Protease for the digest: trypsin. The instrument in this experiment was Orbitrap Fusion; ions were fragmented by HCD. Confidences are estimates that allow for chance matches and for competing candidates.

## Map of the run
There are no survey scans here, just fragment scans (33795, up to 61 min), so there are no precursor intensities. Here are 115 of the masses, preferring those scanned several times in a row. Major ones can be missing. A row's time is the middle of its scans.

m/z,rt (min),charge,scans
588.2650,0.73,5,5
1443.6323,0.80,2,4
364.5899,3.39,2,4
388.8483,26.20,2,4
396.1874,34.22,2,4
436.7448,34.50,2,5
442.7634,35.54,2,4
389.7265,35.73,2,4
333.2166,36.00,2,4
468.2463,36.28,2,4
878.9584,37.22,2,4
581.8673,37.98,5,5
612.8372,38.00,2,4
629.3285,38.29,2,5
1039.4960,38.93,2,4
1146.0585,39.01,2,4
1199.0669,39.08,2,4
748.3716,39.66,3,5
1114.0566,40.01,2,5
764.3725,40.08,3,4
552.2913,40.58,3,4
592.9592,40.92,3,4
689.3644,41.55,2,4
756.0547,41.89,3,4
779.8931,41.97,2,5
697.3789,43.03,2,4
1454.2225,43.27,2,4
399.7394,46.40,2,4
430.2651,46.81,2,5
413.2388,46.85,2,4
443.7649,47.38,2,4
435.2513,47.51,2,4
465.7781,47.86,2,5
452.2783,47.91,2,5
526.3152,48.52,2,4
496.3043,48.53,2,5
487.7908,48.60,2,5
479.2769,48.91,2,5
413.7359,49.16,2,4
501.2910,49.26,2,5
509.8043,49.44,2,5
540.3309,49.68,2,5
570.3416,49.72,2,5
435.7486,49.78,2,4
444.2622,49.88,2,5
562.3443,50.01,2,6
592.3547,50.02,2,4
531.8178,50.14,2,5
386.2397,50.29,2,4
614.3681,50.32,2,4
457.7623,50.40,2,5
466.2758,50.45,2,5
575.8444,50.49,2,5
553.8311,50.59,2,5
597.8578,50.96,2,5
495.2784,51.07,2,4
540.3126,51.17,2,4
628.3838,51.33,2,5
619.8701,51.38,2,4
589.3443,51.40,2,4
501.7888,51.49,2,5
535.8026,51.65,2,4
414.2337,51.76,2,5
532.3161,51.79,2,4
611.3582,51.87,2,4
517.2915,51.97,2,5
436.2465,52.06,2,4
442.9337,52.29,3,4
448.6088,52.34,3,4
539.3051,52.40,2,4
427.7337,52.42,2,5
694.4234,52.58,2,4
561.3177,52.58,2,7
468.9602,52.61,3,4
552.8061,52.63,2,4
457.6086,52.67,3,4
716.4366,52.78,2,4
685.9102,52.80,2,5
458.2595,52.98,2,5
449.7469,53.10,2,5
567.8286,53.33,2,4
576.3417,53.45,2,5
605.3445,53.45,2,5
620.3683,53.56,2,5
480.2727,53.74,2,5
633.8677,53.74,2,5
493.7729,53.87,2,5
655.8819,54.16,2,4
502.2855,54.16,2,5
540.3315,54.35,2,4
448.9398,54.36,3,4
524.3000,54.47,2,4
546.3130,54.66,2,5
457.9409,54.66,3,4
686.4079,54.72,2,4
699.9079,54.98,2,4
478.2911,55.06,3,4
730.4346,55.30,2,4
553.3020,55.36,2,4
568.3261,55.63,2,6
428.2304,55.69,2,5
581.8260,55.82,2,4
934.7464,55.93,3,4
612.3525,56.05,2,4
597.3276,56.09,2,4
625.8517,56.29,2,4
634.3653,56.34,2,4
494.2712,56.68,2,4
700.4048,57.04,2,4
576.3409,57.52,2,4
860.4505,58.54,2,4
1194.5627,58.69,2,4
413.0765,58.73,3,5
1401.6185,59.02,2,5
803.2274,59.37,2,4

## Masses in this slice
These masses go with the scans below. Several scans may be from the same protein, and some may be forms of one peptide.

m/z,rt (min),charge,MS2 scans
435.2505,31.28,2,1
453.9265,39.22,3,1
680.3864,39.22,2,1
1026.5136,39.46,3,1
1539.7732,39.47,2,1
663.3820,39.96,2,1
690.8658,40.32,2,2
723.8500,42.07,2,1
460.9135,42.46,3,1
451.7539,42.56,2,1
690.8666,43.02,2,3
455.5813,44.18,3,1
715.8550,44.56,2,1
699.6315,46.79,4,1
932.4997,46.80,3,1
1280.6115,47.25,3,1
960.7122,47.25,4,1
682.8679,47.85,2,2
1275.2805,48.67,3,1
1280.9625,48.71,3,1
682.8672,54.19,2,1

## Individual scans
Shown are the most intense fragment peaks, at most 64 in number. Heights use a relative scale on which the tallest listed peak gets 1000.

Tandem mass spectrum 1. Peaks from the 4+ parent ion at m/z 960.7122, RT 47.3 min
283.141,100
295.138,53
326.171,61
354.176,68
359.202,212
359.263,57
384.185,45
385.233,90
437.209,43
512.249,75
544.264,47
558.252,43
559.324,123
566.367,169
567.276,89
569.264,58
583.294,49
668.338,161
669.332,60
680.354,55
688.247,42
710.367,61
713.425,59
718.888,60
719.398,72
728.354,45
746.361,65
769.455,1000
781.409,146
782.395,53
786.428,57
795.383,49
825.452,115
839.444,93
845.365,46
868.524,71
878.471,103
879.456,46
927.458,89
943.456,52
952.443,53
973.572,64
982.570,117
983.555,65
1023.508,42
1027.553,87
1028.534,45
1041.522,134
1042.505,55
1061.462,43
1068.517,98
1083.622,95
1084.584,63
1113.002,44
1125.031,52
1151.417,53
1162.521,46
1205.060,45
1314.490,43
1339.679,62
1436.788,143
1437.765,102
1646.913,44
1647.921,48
Sequences that fit:
#1 NDTNDQSFNDYLSAANM[+15.9949]LYPIPANATNVPISIPSR | 90%
Fragment ions:
* 283.141 = int PAN
* 354.176 = int PANA
* 359.202 = y3
* 385.233 = y7(2+)
* 559.324 = y5
* 569.264 = int PANATN
* 688.247 = b6
* 718.888 = y14(2+)
* 769.455 = y7
* 868.524 = y8
* 982.570 = y9
* 1083.622 = y10
* 1151.417 = b10
* 1314.490 = b11
* 1436.788 = y14
* 1646.913 = y16
* 1647.921 = y16 M+1

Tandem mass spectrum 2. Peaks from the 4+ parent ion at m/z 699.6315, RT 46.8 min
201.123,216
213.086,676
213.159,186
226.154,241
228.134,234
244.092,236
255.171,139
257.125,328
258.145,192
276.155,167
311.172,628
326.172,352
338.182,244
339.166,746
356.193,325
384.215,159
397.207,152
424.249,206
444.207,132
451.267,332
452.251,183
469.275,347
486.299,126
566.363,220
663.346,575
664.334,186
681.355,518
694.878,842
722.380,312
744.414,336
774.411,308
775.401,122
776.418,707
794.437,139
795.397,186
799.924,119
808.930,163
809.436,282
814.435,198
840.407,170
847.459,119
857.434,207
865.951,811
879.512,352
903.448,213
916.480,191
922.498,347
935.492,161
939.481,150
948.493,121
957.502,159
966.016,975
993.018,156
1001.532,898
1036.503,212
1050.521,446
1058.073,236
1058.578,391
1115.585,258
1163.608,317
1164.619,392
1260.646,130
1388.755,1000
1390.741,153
Sequences that fit:
#1 QGAVIPDIASLNEVPKIFEGLGRDEK | 99%
Fragment ions:
* 201.123 = int SL
* 213.086 = int PD
* 213.159 = int VI
* 226.154 = int PK
* 228.134 = int LN
* 244.092 = int NE
* 257.125 = b3
* 258.145 = y2-H2O
* 276.155 = y2
* 326.172 = int IPD
* 338.182 = b4-H2O
* 339.166 = b4-NH3
* 356.193 = b4
* 397.207 = int PDIA
* 444.207 = int SLNE
* 451.267 = b5-H2O
* 452.251 = b5-NH3
* 469.275 = b5
* 663.346 = b7-H2O
* 664.334 = b7-NH3
* 681.355 = b7
* 694.878 = y12(2+)
* 744.414 = y13(2+)
* 774.411 = y7
* 776.418 = y21(3+)
* 794.437 = b8
* 799.924 = y14-H2O(2+)
* 808.930 = y14(2+)
* 809.436 = y14(2+) M+1
* 847.459 = b9-H2O
* 857.434 = y15-NH3(2+)
* 865.951 = y15(2+)
* 903.448 = y8
* 922.498 = y16(2+)
* 935.492 = b10-NH3
* 957.502 = y17-NH3(2+)
* 966.016 = y17(2+)
* 993.018 = y18-NH3(2+)
* 1001.532 = y18(2+)
* 1050.521 = y9
* 1058.073 = y19(2+)
* 1058.578 = y19(2+) M+1
* 1115.585 = y20(2+)
* 1163.608 = y10
* 1164.619 = y10 M+1
* 1388.755 = y12

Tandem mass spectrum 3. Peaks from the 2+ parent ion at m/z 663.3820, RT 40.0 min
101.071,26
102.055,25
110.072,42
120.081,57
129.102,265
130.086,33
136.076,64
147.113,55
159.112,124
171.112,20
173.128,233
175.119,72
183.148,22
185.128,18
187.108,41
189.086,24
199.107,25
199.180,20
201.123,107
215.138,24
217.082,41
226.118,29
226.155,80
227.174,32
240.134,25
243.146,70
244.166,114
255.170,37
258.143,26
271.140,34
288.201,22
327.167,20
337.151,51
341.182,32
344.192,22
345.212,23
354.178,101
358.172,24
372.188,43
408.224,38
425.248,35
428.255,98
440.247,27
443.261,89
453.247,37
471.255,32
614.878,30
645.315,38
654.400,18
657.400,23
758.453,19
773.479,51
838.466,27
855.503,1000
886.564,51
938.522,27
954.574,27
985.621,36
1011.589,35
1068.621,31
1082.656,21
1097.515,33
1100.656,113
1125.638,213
Sequences that fit:
#1 SLGGGVPTQQLLR | 99%
Fragment ions:
* 101.071 = imm Q
* 171.112 = int LG
* 173.128 = a2
* 175.119 = y1
* 199.107 = int PT
* 199.180 = int LL-CO
* 201.123 = b2
* 227.174 = int LL
* 240.134 = b3-H2O
* 258.143 = b3
* 271.140 = int GGGV
* 288.201 = y2
* 327.167 = int PTQ
* 344.192 = a5
* 354.178 = b5-H2O
* 358.172 = int TQQ
* 372.188 = b5
* 428.255 = y7(2+)
* 443.261 = a6
* 453.247 = b6-H2O
* 471.255 = b6
* 657.400 = y5
* 758.453 = y6
* 838.466 = y7-NH3
* 855.503 = y7
* 954.574 = y8
* 1011.589 = y9
* 1068.621 = y10
* 1125.638 = y11

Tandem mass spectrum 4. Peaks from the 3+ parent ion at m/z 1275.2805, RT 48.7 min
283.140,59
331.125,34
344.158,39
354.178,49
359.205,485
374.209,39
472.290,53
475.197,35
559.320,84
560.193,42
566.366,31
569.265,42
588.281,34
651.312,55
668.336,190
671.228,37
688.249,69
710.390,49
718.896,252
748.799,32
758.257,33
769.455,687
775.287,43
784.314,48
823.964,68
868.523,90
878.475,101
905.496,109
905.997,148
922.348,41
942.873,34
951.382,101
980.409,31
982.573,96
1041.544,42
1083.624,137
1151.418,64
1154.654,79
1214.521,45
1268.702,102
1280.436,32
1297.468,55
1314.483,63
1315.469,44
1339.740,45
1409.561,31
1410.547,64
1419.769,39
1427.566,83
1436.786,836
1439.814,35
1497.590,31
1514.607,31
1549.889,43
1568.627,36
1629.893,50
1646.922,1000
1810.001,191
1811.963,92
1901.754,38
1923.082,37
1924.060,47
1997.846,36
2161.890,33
Against scan 1, this peptide measures about 16.00 Da lighter. Recurring here: that scan's y5, y7, y8, y9, y10, y14, y14(2+) and y16.
Sequences that fit:
#1 NDTNDQSFNDYLSAANMLYPIPANATNVPISIPSR | 99%
Fragment ions:
* 283.140 = int PAN
* 331.125 = b3
* 344.158 = int SAAN
* 354.178 = int PANA
* 359.205 = y3
* 374.209 = int LYP
* 472.290 = y4
* 559.320 = y5
* 560.193 = b5
* 569.265 = int PANATN
* 671.228 = b6-NH3
* 688.249 = b6
* 710.390 = y14-NH3(2+)
* 718.896 = y14(2+)
* 758.257 = b7-NH3
* 769.455 = y7
* 775.287 = b7
* 823.964 = y16(2+)
* 868.523 = y8
* 905.496 = y17(2+)
* 905.997 = y17(2+) M+1
* 922.348 = b8
* 982.573 = y9
* 1083.624 = y10
* 1151.418 = b10
* 1154.654 = y11
* 1268.702 = y12
* 1297.468 = b11-NH3
* 1314.483 = b11
* 1339.740 = y13
* 1409.561 = b12-H2O
* 1410.547 = b12-NH3
* 1419.769 = y14-NH3
* 1427.566 = b12
* 1436.786 = y14
* 1497.590 = b13-NH3
* 1514.607 = b13
* 1549.889 = y15
* 1568.627 = b14-NH3
* 1629.893 = y16-NH3
* 1646.922 = y16
* 1810.001 = y17
* 1901.754 = b17
* 1923.082 = y18
* 1997.846 = b18-NH3

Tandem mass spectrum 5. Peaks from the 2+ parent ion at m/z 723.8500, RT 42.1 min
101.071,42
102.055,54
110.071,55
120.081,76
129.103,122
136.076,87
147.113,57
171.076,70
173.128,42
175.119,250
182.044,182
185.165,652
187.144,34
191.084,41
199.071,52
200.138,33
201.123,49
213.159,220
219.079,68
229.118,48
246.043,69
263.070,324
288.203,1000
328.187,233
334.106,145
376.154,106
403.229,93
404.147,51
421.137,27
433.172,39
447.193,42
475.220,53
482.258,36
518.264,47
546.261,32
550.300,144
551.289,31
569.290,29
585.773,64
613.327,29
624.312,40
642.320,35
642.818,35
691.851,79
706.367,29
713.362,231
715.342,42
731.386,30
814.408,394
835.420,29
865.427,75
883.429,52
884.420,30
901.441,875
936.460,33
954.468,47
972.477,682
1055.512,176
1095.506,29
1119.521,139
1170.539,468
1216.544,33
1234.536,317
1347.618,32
Sequences that fit:
#1 VLDM[+15.9949]ASTYFDIR | 99%
Fragment ions:
* 120.081 = imm F
* 136.076 = imm Y
* 175.119 = y1
* 185.165 = a2
* 191.084 = int M[+15.9949]A-CO
* 201.123 = int LD-CO
* 213.159 = b2
* 219.079 = int M[+15.9949]A
* 229.118 = int LD
* 263.070 = int DM[+15.9949]
* 288.203 = y2
* 328.187 = b3
* 334.106 = int DM[+15.9949]A
* 376.154 = int LDM[+15.9949]
* 403.229 = y3
* 421.137 = int DM[+15.9949]AS
* 447.193 = int LDM[+15.9949]A
* 475.220 = b4
* 482.258 = b5-CH4SO
* 518.264 = a5
* 546.261 = b5
* 550.300 = y4
* 569.290 = b6-CH4SO
* 691.851 = prec-CH4SO(2+)
* 713.362 = y5
* 715.342 = prec-NH3(2+)
* 814.408 = y6
* 883.429 = y7-H2O
* 884.420 = y7-NH3
* 901.441 = y7
* 954.468 = y8-H2O
* 972.477 = y8
* 1055.512 = y9-CH4SO
* 1119.521 = y9
* 1170.539 = y10-CH4SO
* 1216.544 = y10-H2O
* 1234.536 = y10
* 1347.618 = y11

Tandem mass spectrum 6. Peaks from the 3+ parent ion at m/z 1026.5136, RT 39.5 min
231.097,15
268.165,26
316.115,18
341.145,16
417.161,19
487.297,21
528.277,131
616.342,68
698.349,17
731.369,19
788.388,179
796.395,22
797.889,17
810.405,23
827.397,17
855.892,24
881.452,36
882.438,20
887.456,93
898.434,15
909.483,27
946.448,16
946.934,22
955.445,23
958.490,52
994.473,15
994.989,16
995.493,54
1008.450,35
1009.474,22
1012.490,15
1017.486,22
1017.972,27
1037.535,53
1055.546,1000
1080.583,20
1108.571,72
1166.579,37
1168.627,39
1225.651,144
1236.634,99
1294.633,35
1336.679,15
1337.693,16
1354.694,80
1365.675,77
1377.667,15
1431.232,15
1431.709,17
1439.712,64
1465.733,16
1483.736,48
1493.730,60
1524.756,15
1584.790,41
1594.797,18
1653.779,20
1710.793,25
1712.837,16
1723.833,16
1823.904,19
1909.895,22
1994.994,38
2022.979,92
Sequences that fit:
#1 AQPLERDANLQEQTEEGLPAVGDEQLAR | 99%
Fragment ions:
* 231.097 = int TE
* 268.165 = int GLP
* 316.115 = int EEG
* 417.161 = int TEEG
* 487.297 = y4
* 528.277 = y10(2+)
* 616.342 = y5
* 731.369 = y6
* 788.388 = y7
* 797.889 = b14(2+)
* 810.405 = b7
* 881.452 = b8
* 887.456 = y8
* 946.448 = b17-H2O(2+)
* 946.934 = b17-NH3(2+)
* 955.445 = b17(2+)
* 958.490 = y9
* 995.493 = b9
* 1037.535 = y10-H2O
* 1055.546 = y10
* 1080.583 = a10
* 1108.571 = b10
* 1168.627 = y11
* 1225.651 = y12
* 1236.634 = b11
* 1336.679 = y13-H2O
* 1337.693 = y13-H2O M+1
* 1354.694 = y13
* 1365.675 = b12
* 1439.712 = y26(2+)
* 1465.733 = y14-H2O
* 1483.736 = y14
* 1493.730 = b13
* 1584.790 = y15
* 1594.797 = b14
* 1712.837 = y16
* 1723.833 = b15
* 1909.895 = b17
* 2022.979 = b18

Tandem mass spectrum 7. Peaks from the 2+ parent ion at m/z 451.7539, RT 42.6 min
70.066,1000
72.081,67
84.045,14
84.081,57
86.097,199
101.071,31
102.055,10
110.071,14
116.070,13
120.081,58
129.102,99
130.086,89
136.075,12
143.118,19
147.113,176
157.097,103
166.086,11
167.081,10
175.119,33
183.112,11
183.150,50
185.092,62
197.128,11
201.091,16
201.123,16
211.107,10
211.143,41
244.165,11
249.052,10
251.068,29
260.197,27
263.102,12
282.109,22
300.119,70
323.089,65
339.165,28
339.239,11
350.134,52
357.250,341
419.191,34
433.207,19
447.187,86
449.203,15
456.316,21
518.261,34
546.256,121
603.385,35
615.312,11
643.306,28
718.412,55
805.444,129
Sequences that fit:
#1 PSDFVPIK | 99%
Fragment ions:
* 70.066 = imm P
* 72.081 = imm V
* 84.081 = imm K-NH3
* 86.097 = imm L/I
* 120.081 = imm F
* 129.102 = y1-H2O
* 130.086 = y1-NH3
* 147.113 = y1
* 157.097 = a2
* 167.081 = b2-H2O
* 183.150 = int PI-CO
* 185.092 = b2
* 197.128 = int VP
* 211.143 = int PI
* 260.197 = y2
* 263.102 = int DF
* 282.109 = b3-H2O
* 300.119 = b3
* 339.239 = y3-H2O
* 350.134 = int SDF
* 357.250 = y3
* 419.191 = a4
* 447.187 = b4
* 449.203 = int SDFV
* 456.316 = y4
* 518.261 = a5
* 546.256 = b5
* 603.385 = y5
* 615.312 = a6
* 643.306 = b6
* 718.412 = y6
* 805.444 = y7

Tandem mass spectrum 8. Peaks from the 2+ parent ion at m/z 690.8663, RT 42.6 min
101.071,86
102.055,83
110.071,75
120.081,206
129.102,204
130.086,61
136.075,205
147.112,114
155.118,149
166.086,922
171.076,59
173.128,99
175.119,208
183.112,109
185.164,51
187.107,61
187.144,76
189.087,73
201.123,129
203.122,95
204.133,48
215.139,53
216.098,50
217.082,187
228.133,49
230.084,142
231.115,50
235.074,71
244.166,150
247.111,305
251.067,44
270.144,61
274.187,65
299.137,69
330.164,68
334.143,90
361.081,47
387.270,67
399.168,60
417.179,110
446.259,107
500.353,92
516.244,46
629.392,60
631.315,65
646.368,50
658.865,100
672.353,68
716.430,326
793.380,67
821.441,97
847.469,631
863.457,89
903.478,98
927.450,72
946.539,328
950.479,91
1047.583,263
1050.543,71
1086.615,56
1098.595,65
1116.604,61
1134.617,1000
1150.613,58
Sequences that fit:
#1 VM[+15.9949]STVMSELIVR | 99%
Fragment ions:
* 102.055 = imm E
* 171.076 = int ST-H2O
* 173.128 = int TV-CO
* 175.119 = y1
* 183.112 = b2-CH4SO
* 189.087 = int ST
* 201.123 = int TV
* 203.122 = int VM-CO
* 217.082 = int SE
* 231.115 = int VM
* 235.074 = int M[+15.9949]S
* 247.111 = b2
* 270.144 = b3-CH4SO
* 274.187 = y2
* 330.164 = int SEL
* 334.143 = b3
* 387.270 = y3
* 417.179 = b4-H2O
* 500.353 = y4
* 516.244 = b5-H2O
* 629.392 = y5
* 658.865 = prec-CH4SO(2+)
* 716.430 = y6
* 847.469 = y7
* 946.539 = y8
* 1047.583 = y9
* 1116.604 = y10-H2O
* 1134.617 = y10

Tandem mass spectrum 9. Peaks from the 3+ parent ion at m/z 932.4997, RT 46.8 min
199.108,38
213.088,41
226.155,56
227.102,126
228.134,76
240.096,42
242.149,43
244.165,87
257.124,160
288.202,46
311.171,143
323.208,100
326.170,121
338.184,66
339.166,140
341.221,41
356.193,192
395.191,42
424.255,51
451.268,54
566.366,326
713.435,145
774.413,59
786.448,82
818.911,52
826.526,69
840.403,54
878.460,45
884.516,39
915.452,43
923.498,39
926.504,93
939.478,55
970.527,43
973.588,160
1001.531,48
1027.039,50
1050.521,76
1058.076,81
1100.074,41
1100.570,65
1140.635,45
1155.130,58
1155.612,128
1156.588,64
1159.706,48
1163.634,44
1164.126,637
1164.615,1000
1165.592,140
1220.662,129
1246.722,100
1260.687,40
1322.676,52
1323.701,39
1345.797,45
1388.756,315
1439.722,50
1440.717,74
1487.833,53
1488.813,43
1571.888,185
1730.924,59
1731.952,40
The same neutral mass as scan 2, at another charge and at about the same time. The peaks in common include scan 2's b3, b4, y7, y9, y12, y18(2+) and y19(2+).
Sequences that fit:
#1 QGAVIPDIASLNEVPKIFEGLGRDEK | 90%
Fragment ions:
* 228.134 = int GAV
* 240.096 = b3-NH3
* 257.124 = b3
* 326.170 = int IPD
* 338.184 = b4-H2O
* 339.166 = b4-NH3
* 341.221 = int GAVI
* 356.193 = b4
* 451.268 = b5-H2O
* 774.413 = y7
* 926.504 = prec-H2O(3+)
* 1001.531 = y18(2+)
* 1050.521 = y9
* 1058.076 = y19(2+)
* 1155.130 = y21-H2O(2+)
* 1155.612 = y21-NH3(2+)
* 1164.126 = y21(2+)
* 1220.662 = y22(2+)
* 1260.687 = b24(2+)
* 1388.756 = y12
* 1487.833 = y13
* 1730.924 = y15

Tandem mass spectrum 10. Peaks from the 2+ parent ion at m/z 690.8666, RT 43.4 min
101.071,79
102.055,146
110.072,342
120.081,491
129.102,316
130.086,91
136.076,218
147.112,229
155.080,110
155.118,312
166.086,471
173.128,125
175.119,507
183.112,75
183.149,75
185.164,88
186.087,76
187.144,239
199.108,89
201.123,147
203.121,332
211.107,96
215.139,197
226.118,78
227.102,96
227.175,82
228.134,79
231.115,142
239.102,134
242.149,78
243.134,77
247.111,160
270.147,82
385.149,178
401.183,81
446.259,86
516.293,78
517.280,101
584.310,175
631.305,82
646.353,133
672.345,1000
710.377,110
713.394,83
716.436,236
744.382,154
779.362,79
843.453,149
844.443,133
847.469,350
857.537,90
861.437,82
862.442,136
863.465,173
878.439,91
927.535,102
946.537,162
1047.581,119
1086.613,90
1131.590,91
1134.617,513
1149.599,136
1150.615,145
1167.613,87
Same precursor as scan 8. The peaks in common include scan 8's b2, y1, y6, y7, y8, y9 and y10.
Sequences that fit:
#1 VM[+15.9949]STVMSELIVR | 99%
Fragment ions:
* 102.055 = imm E
* 175.119 = y1
* 183.112 = b2-CH4SO
* 247.111 = b2
* 270.147 = b3-CH4SO
* 716.436 = y6
* 847.469 = y7
* 946.537 = y8
* 1047.581 = y9
* 1134.617 = y10

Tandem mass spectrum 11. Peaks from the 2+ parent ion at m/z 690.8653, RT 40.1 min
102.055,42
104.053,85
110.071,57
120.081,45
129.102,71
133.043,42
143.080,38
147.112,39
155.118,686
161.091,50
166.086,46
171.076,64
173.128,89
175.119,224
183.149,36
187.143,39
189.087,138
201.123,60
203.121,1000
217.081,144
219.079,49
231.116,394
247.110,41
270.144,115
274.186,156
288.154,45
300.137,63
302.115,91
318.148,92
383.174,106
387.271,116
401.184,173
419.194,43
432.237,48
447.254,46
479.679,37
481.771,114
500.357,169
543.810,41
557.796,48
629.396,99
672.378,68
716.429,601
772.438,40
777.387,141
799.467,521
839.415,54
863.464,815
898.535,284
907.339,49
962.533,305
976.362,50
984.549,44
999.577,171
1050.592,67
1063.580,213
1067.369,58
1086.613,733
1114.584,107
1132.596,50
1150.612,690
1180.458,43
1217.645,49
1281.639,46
Same precursor as scan 8, but 3 min earlier. A modification may sit on another residue here, which would move the fragments between the two sites. The peaks in common include that scan's y1, y2, y3, y4, y5 and y6.
Sequences that fit:
#1 VMSTVM[+15.9949]SELIVR | 99%
Fragment ions:
* 102.055 = imm E
* 104.053 = imm M
* 161.091 = int ST-CO
* 171.076 = int ST-H2O
* 173.128 = int TV-CO
* 175.119 = y1
* 189.087 = int ST
* 201.123 = int TV
* 203.121 = a2
* 217.081 = int SE
* 219.079 = int MS
* 231.116 = b2
* 247.110 = int VM[+15.9949]
* 270.144 = int STV-H2O
* 274.186 = y2
* 288.154 = int STV
* 300.137 = b3-H2O
* 318.148 = b3
* 387.271 = y3
* 401.184 = b4-H2O
* 419.194 = b4
* 432.237 = y7(2+)
* 481.771 = y8(2+)
* 500.357 = y4
* 629.396 = y5
* 716.429 = y6
* 799.467 = y7-CH4SO
* 863.464 = y7
* 898.535 = y8-CH4SO
* 962.533 = y8
* 999.577 = y9-CH4SO
* 1063.580 = y9
* 1086.613 = y10-CH4SO
* 1132.596 = y10-H2O
* 1150.612 = y10

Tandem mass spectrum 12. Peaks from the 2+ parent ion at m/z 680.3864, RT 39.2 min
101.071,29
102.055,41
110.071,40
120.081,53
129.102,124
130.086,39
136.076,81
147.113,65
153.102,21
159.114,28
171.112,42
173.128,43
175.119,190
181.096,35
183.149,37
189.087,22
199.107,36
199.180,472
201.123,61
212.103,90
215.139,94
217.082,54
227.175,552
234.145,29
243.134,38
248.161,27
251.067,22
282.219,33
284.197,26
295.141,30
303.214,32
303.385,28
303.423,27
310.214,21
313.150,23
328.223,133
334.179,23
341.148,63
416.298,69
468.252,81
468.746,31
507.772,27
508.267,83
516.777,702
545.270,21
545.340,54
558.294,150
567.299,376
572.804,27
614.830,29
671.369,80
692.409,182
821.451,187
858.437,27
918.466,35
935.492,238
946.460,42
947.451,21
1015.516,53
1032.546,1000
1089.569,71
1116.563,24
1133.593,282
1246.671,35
Sequences that fit:
#1 LLTPNEFEIKR | 99%
Fragment ions:
* 102.055 = imm E
* 120.081 = imm F
* 171.112 = int TP-CO
* 175.119 = y1
* 181.096 = int TP-H2O
* 199.107 = int TP
* 199.180 = a2
* 212.103 = int PN
* 215.139 = int LT
* 227.175 = b2
* 243.134 = int EI
* 295.141 = int TPN-H2O
* 303.214 = y2
* 310.214 = b3-H2O
* 313.150 = int TPN
* 328.223 = b3
* 341.148 = int PNE
* 416.298 = y3
* 468.252 = y7(2+)
* 507.772 = y8-H2O(2+)
* 508.267 = y8-NH3(2+)
* 516.777 = y8(2+)
* 545.340 = y4
* 558.294 = y9-H2O(2+)
* 567.299 = y9(2+)
* 692.409 = y5
* 821.451 = y6
* 918.466 = y7-NH3
* 935.492 = y7
* 1015.516 = y8-NH3
* 1032.546 = y8
* 1116.563 = y9-NH3
* 1133.593 = y9
* 1246.671 = y10

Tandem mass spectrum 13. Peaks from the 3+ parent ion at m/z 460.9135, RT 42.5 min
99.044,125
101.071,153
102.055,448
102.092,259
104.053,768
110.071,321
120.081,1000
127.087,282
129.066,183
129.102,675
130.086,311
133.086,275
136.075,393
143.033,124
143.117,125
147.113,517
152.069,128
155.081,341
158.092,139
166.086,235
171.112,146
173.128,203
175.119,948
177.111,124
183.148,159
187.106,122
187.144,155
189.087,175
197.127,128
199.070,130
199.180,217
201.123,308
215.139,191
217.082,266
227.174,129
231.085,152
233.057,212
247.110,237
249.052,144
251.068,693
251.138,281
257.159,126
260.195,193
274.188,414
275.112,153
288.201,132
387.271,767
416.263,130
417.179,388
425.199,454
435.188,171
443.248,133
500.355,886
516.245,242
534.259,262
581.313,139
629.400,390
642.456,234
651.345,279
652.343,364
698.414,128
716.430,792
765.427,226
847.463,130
The same neutral mass as scan 10, at another charge. Shared peaks include that scan's b2, y1, y6 and y7.
Sequences that fit:
#1 VM[+15.9949]STVMSELIVR | 99%
Fragment ions:
* 102.055 = imm E
* 104.053 = imm M
* 158.092 = y1-NH3
* 175.119 = y1
* 247.110 = b2
* 257.159 = y2-NH3
* 274.188 = y2
* 387.271 = y3
* 417.179 = b4-H2O
* 435.188 = b4
* 443.248 = int SELI
* 500.355 = y4
* 516.245 = b5-H2O
* 534.259 = b5
* 629.400 = y5
* 698.414 = y6-H2O
* 716.430 = y6
* 847.463 = y7

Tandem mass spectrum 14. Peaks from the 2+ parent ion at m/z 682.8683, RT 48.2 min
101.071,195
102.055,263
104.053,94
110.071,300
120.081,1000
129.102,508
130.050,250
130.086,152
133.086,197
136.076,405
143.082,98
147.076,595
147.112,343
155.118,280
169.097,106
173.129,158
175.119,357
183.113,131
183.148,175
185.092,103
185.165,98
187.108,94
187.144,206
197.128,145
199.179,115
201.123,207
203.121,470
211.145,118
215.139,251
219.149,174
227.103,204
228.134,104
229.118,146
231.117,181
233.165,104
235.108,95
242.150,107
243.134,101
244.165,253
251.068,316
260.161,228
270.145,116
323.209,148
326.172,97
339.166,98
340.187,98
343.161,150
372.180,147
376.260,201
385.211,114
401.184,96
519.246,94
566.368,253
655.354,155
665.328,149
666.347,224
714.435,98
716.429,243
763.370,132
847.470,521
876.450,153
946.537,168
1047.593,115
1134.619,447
Relative to scan 11, this peptide measures about 15.99 Da lighter. Shared peaks include that scan's b2, y1 and y6. Moved by the same mass: scan 11's y7 to 847.470, y8 to 946.537, y9 to 1047.593, y10 to 1134.619.
Sequences that fit:
#1 VMSTVMSELIVR | 99%
Fragment ions:
* 102.055 = imm E
* 104.053 = imm M
* 175.119 = y1
* 203.121 = a2
* 231.117 = b2
* 401.184 = b4-H2O
* 716.429 = y6
* 847.470 = y7
* 946.537 = y8
* 1047.593 = y9
* 1134.619 = y10

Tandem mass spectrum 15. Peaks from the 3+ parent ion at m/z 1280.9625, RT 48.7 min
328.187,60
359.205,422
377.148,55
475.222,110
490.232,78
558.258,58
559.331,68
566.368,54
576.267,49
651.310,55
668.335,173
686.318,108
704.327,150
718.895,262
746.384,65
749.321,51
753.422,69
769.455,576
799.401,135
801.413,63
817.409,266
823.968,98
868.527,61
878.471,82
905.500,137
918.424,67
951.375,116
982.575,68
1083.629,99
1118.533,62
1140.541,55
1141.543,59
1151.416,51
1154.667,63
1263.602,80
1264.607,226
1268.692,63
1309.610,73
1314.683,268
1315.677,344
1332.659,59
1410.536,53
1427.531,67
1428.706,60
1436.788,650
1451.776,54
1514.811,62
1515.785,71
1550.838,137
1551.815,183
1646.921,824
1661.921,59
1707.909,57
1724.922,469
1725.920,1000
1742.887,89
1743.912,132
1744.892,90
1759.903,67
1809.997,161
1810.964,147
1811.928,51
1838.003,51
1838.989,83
Sequences that fit:
#1 NDTNDQSFNDYLSAANM[+15.9949]LYPIPANATNVPISIPSR selected as M+1 | 75%
#2 NDTNDQSFNDYLSAAN[+0.9840]M[+15.9949]LYPIPANATNVPISIPSR | 10%
Fragment ions (first sequence):
* 328.187 = y6-NH3(2+)
* 359.205 = y3
* 377.148 = int FND
* 718.895 = y14(2+)
* 769.455 = y7
* 823.968 = y16(2+)
* 868.527 = y8
* 905.500 = y17(2+)
* 982.575 = y9
* 1083.629 = y10
* 1151.416 = b10
* 1154.667 = y11
* 1268.692 = y12
* 1410.536 = b12-NH3
* 1436.788 = y14
* 1646.921 = y16
* 1809.997 = y17

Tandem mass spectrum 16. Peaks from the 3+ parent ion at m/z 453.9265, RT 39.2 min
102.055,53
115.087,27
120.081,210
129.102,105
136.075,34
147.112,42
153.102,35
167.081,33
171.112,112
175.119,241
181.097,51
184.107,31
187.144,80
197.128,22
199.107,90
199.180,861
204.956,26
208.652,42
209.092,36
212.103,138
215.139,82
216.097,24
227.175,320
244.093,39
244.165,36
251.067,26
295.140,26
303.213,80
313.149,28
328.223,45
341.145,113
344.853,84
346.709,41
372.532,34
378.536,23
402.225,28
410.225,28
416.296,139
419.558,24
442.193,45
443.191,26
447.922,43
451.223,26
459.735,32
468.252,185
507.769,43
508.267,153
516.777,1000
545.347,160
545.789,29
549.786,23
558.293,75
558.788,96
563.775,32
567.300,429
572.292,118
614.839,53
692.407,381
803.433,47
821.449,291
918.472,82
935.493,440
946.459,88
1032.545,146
The same neutral mass as scan 12, at another charge and at about the same time. The peaks in common include scan 12's y3, y5, y6, y7, y7(2+), y8, y8(2+) and y9(2+).
Sequences that fit:
#1 LLTPNEFEIKR | 99%
Fragment ions:
* 102.055 = imm E
* 120.081 = imm F
* 171.112 = int TP-CO
* 175.119 = y1
* 181.097 = int TP-H2O
* 184.107 = int PN-CO
* 187.144 = int LT-CO
* 197.128 = int LT-H2O
* 199.107 = int TP
* 199.180 = a2
* 208.652 = y3(2+)
* 212.103 = int PN
* 215.139 = int LT
* 216.097 = int NE-CO
* 227.175 = b2
* 244.093 = int NE
* 295.140 = int TPN-H2O
* 303.213 = y2
* 313.149 = int TPN
* 328.223 = b3
* 341.145 = int PNE
* 344.853 = y8(3+)
* 346.709 = y5(2+)
* 378.536 = y9(3+)
* 402.225 = y6-H2O(2+)
* 416.296 = y3
* 442.193 = int TPNE
* 447.922 = prec-H2O(3+)
* 459.735 = y7-NH3(2+)
* 468.252 = y7(2+)
* 507.769 = y8-H2O(2+)
* 508.267 = y8-NH3(2+)
* 516.777 = y8(2+)
* 558.293 = y9-H2O(2+)
* 558.788 = y9-NH3(2+)
* 567.300 = y9(2+)
* 614.839 = y10-H2O(2+)
* 692.407 = y5
* 803.433 = y6-H2O
* 821.449 = y6
* 918.472 = y7-NH3
* 935.493 = y7
* 1032.545 = y8

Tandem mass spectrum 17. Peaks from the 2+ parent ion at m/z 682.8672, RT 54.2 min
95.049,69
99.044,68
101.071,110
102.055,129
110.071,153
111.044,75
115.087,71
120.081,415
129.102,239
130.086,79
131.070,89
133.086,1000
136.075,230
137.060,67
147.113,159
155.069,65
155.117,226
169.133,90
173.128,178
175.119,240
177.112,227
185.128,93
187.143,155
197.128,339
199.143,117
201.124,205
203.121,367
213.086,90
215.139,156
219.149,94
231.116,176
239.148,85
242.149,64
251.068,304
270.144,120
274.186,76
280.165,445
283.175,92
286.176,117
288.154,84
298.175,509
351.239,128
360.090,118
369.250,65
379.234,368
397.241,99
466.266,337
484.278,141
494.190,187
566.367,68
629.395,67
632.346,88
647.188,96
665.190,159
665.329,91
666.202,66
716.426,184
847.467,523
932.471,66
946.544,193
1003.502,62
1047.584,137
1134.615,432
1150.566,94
The same precursor as scan 14, but 6 min later. Shared peaks include that scan's b2, y1, y6, y7, y8, y9 and y10.
Sequences that fit:
#1 VMSTVMSELIVR | 99%
Fragment ions:
* 102.055 = imm E
* 175.119 = y1
* 203.121 = a2
* 231.116 = b2
* 270.144 = int STV-H2O
* 274.186 = y2
* 288.154 = int STV
* 629.395 = y5
* 716.426 = y6
* 847.467 = y7
* 946.544 = y8
* 1047.584 = y9
* 1134.615 = y10

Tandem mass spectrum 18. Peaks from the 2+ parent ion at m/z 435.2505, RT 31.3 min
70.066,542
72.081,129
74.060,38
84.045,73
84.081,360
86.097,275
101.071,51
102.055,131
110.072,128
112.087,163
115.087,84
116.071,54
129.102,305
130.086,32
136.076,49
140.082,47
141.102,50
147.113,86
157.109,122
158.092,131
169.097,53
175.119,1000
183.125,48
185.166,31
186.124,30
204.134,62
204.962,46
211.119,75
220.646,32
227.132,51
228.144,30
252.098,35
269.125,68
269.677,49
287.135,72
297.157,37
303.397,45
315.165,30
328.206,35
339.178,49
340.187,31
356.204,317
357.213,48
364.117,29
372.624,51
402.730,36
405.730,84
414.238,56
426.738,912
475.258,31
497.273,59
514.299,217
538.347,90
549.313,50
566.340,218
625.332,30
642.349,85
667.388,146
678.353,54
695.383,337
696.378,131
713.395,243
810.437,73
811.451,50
Sequences that fit:
#1 RAQPLER | 99%
Fragment ions:
* 70.066 = imm P
* 84.045 = imm E-H2O
* 86.097 = imm L/I
* 101.071 = imm Q
* 102.055 = imm E
* 112.087 = imm R-NH3
* 157.109 = y1-H2O
* 158.092 = y1-NH3
* 175.119 = y1
* 211.119 = b2-NH3
* 227.132 = b4(2+)
* 228.144 = b2
* 287.135 = y2-NH3
* 297.157 = int AQP
* 328.206 = a3
* 339.178 = b3-NH3
* 340.187 = int PLE
* 356.204 = b3
* 426.738 = prec-NH3(2+)
* 497.273 = y4-NH3
* 514.299 = y4
* 538.347 = a5
* 549.313 = b5-NH3
* 566.340 = b5
* 625.332 = y5-NH3
* 642.349 = y5
* 667.388 = a6
* 678.353 = b6-NH3
* 695.383 = b6
* 713.395 = y6

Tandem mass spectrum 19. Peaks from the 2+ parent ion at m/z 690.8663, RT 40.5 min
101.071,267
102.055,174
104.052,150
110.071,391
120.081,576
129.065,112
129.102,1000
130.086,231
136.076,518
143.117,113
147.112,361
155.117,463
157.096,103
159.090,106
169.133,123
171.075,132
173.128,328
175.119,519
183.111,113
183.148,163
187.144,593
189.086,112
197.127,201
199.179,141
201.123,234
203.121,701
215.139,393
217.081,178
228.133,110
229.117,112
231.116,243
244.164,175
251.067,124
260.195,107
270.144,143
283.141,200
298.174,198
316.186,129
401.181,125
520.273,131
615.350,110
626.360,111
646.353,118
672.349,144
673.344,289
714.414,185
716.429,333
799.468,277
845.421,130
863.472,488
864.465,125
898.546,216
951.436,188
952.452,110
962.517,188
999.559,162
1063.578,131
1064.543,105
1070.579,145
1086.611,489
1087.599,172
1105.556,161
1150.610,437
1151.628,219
Same precursor as scan 11 and at about the same time. Recurring here: scan 11's b2, y1, y6, y7, y9 and y10.
Sequences that fit:
#1 VMSTVM[+15.9949]SELIVR | 99%
Fragment ions:
* 102.055 = imm E
* 104.052 = imm M
* 175.119 = y1
* 203.121 = a2
* 231.116 = b2
* 401.181 = b4-H2O
* 716.429 = y6
* 799.468 = y7-CH4SO
* 863.472 = y7
* 1063.578 = y9
* 1086.611 = y10-CH4SO
* 1150.610 = y10

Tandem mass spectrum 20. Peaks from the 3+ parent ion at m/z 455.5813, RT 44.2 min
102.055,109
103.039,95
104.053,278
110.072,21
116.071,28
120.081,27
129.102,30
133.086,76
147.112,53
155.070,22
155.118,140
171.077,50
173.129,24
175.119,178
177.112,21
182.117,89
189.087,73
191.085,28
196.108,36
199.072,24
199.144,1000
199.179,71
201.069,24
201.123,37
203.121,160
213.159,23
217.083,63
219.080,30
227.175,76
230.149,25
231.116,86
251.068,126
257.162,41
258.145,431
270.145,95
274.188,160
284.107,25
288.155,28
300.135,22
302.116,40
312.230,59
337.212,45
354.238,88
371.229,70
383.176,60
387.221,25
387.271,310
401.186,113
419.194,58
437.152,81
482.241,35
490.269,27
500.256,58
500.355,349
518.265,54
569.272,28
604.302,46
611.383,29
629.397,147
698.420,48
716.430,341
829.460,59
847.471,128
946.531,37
Same neutral mass as scan 14, in a different charge state, but 4 min earlier. The peaks in common include scan 14's b2, y1, y6, y7 and y8.
Sequences that fit:
#1 VMSTVMSELIVR | 99%
Fragment ions:
* 102.055 = imm E
* 104.053 = imm M
* 171.077 = int ST-H2O
* 173.129 = int TV-CO
* 175.119 = y1
* 189.087 = int ST
* 191.085 = int MS-CO
* 199.072 = int SE-H2O
* 199.179 = int LI-CO
* 201.069 = int MS-H2O
* 201.123 = int TV
* 203.121 = a2
* 213.159 = int IV
* 217.083 = int SE
* 219.080 = int MS
* 227.175 = int LI
* 231.116 = b2
* 257.162 = y2-NH3
* 270.145 = int STV-H2O
* 274.188 = y2
* 288.155 = int STV
* 300.135 = b3-H2O
* 387.271 = y3
* 401.186 = b4-H2O
* 419.194 = b4
* 490.269 = a5
* 500.256 = b5-H2O
* 500.355 = y4
* 518.265 = b5
* 611.383 = y5-H2O
* 629.397 = y5
* 698.420 = y6-H2O
* 716.430 = y6
* 829.460 = y7-H2O
* 847.471 = y7
* 946.531 = y8

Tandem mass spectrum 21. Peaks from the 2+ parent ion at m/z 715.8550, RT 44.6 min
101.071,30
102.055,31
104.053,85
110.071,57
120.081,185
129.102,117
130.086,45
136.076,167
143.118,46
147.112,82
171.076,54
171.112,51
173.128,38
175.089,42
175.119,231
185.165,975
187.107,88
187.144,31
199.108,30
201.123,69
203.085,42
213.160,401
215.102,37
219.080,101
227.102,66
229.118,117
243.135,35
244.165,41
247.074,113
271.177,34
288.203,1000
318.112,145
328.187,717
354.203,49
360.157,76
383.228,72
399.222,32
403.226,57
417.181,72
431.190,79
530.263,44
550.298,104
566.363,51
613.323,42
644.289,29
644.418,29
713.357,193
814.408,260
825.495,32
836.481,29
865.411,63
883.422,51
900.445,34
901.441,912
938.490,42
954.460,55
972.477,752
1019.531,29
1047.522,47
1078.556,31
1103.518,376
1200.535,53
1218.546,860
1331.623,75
Against scan 5, the neutral mass is about 15.99 Da lighter. The peaks in common include that scan's y1, y2, y3, y4, y5, y6, y7 and y8. Shifted by that mass: that scan's b5 to 530.263, y9 to 1103.518, y10 to 1218.546, y11 to 1331.623.
Sequences that fit:
#1 VLDMASTYFDIR | 99%
Fragment ions:
* 104.053 = imm M
* 120.081 = imm F
* 136.076 = imm Y
* 175.089 = int MA-CO
* 175.119 = y1
* 185.165 = a2
* 201.123 = int LD-CO
* 203.085 = int MA
* 213.160 = b2
* 219.080 = int DM-CO
* 229.118 = int LD
* 247.074 = int DM
* 271.177 = y2-NH3
* 288.203 = y2
* 318.112 = int DMA
* 328.187 = b3
* 360.157 = int LDM
* 403.226 = y3
* 530.263 = b5
* 550.298 = y4
* 713.357 = y5
* 814.408 = y6
* 883.422 = y7-H2O
* 901.441 = y7
* 954.460 = y8-H2O
* 972.477 = y8
* 1103.518 = y9
* 1200.535 = y10-H2O
* 1218.546 = y10
* 1331.623 = y11

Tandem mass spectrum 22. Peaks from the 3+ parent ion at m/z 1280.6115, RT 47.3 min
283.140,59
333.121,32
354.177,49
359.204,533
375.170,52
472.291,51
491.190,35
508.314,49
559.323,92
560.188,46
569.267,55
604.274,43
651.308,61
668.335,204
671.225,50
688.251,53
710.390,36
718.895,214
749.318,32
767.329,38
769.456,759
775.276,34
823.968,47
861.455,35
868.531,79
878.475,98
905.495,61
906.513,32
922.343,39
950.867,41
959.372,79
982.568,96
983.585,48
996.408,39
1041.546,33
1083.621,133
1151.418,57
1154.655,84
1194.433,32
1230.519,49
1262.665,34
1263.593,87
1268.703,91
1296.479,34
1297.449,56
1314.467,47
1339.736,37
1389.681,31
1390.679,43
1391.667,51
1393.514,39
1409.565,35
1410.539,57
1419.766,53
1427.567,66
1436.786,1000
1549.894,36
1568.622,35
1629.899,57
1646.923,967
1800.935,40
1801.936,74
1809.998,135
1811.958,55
The same neutral mass as scan 1, at another charge and at about the same time. The peaks in common include that scan's y5, y7, y8, y9, y10, y14, y14(2+) and y16.
Sequences that fit:
#1 NDTNDQSFNDYLSAANM[+15.9949]LYPIPANATNVPISIPSR | 99%
Fragment ions:
* 283.140 = int PAN
* 333.121 = int ANM[+15.9949]
* 354.177 = int PANA
* 359.204 = y3
* 375.170 = int NM[+15.9949]L
* 472.291 = y4
* 508.314 = int PISIP
* 559.323 = y5
* 560.188 = b5
* 569.267 = int PANATN
* 671.225 = b6-NH3
* 688.251 = b6
* 710.390 = y14-NH3(2+)
* 718.895 = y14(2+)
* 769.456 = y7
* 775.276 = b7
* 823.968 = y16(2+)
* 868.531 = y8
* 905.495 = y17(2+)
* 922.343 = b8
* 982.568 = y9
* 1083.621 = y10
* 1151.418 = b10
* 1154.655 = y11
* 1268.703 = y12
* 1296.479 = b11-H2O
* 1297.449 = b11-NH3
* 1314.467 = b11
* 1339.736 = y13
* 1409.565 = b12-H2O
* 1410.539 = b12-NH3
* 1419.766 = y14-NH3
* 1427.567 = b12
* 1436.786 = y14
* 1549.894 = y15
* 1568.622 = b14-NH3
* 1629.899 = y16-NH3
* 1646.923 = y16
* 1809.998 = y17

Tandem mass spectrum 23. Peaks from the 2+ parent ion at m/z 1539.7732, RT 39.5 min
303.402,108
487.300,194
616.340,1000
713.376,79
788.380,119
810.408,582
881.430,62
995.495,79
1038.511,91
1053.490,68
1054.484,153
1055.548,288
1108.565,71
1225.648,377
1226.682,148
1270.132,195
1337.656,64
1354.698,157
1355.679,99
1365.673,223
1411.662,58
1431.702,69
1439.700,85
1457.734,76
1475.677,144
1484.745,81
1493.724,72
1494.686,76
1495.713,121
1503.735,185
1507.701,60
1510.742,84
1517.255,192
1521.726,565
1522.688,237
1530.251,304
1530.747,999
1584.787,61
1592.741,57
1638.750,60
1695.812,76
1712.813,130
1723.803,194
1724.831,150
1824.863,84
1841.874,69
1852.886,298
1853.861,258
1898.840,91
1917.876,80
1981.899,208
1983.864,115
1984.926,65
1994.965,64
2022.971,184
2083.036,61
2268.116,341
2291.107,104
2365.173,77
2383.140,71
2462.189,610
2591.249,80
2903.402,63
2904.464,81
Sequences that fit:
#1 AQPLERDANLQEQTEEGLPAVGDEQLAR selected as M+1 | 99%
Fragment ions:
* 487.300 = y4
* 616.340 = y5
* 788.380 = y7
* 810.408 = b7
* 881.430 = b8
* 995.495 = b9
* 1038.511 = y10-NH3
* 1055.548 = y10
* 1108.565 = b10
* 1225.648 = y12
* 1270.132 = y23(2+)
* 1337.656 = y13-NH3
* 1354.698 = y13
* 1365.673 = b12
* 1439.700 = y26(2+)
* 1493.724 = b13
* 1503.735 = y27(2+)
* 1530.251 = prec-H2O(2+)
* 1530.747 = prec-NH3(2+)
* 1584.787 = y15
* 1695.812 = y16-NH3
* 1712.813 = y16
* 1723.803 = b15
* 1824.863 = y17-NH3
* 1841.874 = y17
* 1852.886 = b16
* 1994.965 = a18
* 2022.971 = b18
* 2083.036 = y19
* 2268.116 = y21
* 2365.173 = y22-H2O
* 2383.140 = y22
* 2462.189 = b23
* 2591.249 = b24
* 2903.402 = b27

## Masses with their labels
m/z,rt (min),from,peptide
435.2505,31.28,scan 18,RAQPLER
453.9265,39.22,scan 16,LLTPNEFEIKR
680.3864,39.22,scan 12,LLTPNEFEIKR
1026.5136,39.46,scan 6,AQPLERDANLQEQTEEGLPAVGDEQLAR
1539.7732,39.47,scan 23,AQPLERDANLQEQTEEGLPAVGDEQLAR selected as M+1
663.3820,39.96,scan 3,SLGGGVPTQQLLR
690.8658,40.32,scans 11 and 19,VMSTVM[+15.9949]SELIVR
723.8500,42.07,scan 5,VLDM[+15.9949]ASTYFDIR
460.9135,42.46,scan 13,VM[+15.9949]STVMSELIVR
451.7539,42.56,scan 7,PSDFVPIK
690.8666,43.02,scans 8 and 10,VM[+15.9949]STVMSELIVR
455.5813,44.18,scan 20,VMSTVMSELIVR
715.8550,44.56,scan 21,VLDMASTYFDIR
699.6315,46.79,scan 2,QGAVIPDIASLNEVPKIFEGLGRDEK
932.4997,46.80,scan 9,QGAVIPDIASLNEVPKIFEGLGRDEK
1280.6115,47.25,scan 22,NDTNDQSFNDYLSAANM[+15.9949]LYPIPANATNVPISIPSR
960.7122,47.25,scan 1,NDTNDQSFNDYLSAANM[+15.9949]LYPIPANATNVPISIPSR
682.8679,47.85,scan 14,VMSTVMSELIVR
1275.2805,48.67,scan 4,NDTNDQSFNDYLSAANMLYPIPANATNVPISIPSR
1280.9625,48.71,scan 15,NDTNDQSFNDYLSAANM[+15.9949]LYPIPANATNVPISIPSR selected as M+1 (uncertain)
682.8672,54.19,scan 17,VMSTVMSELIVR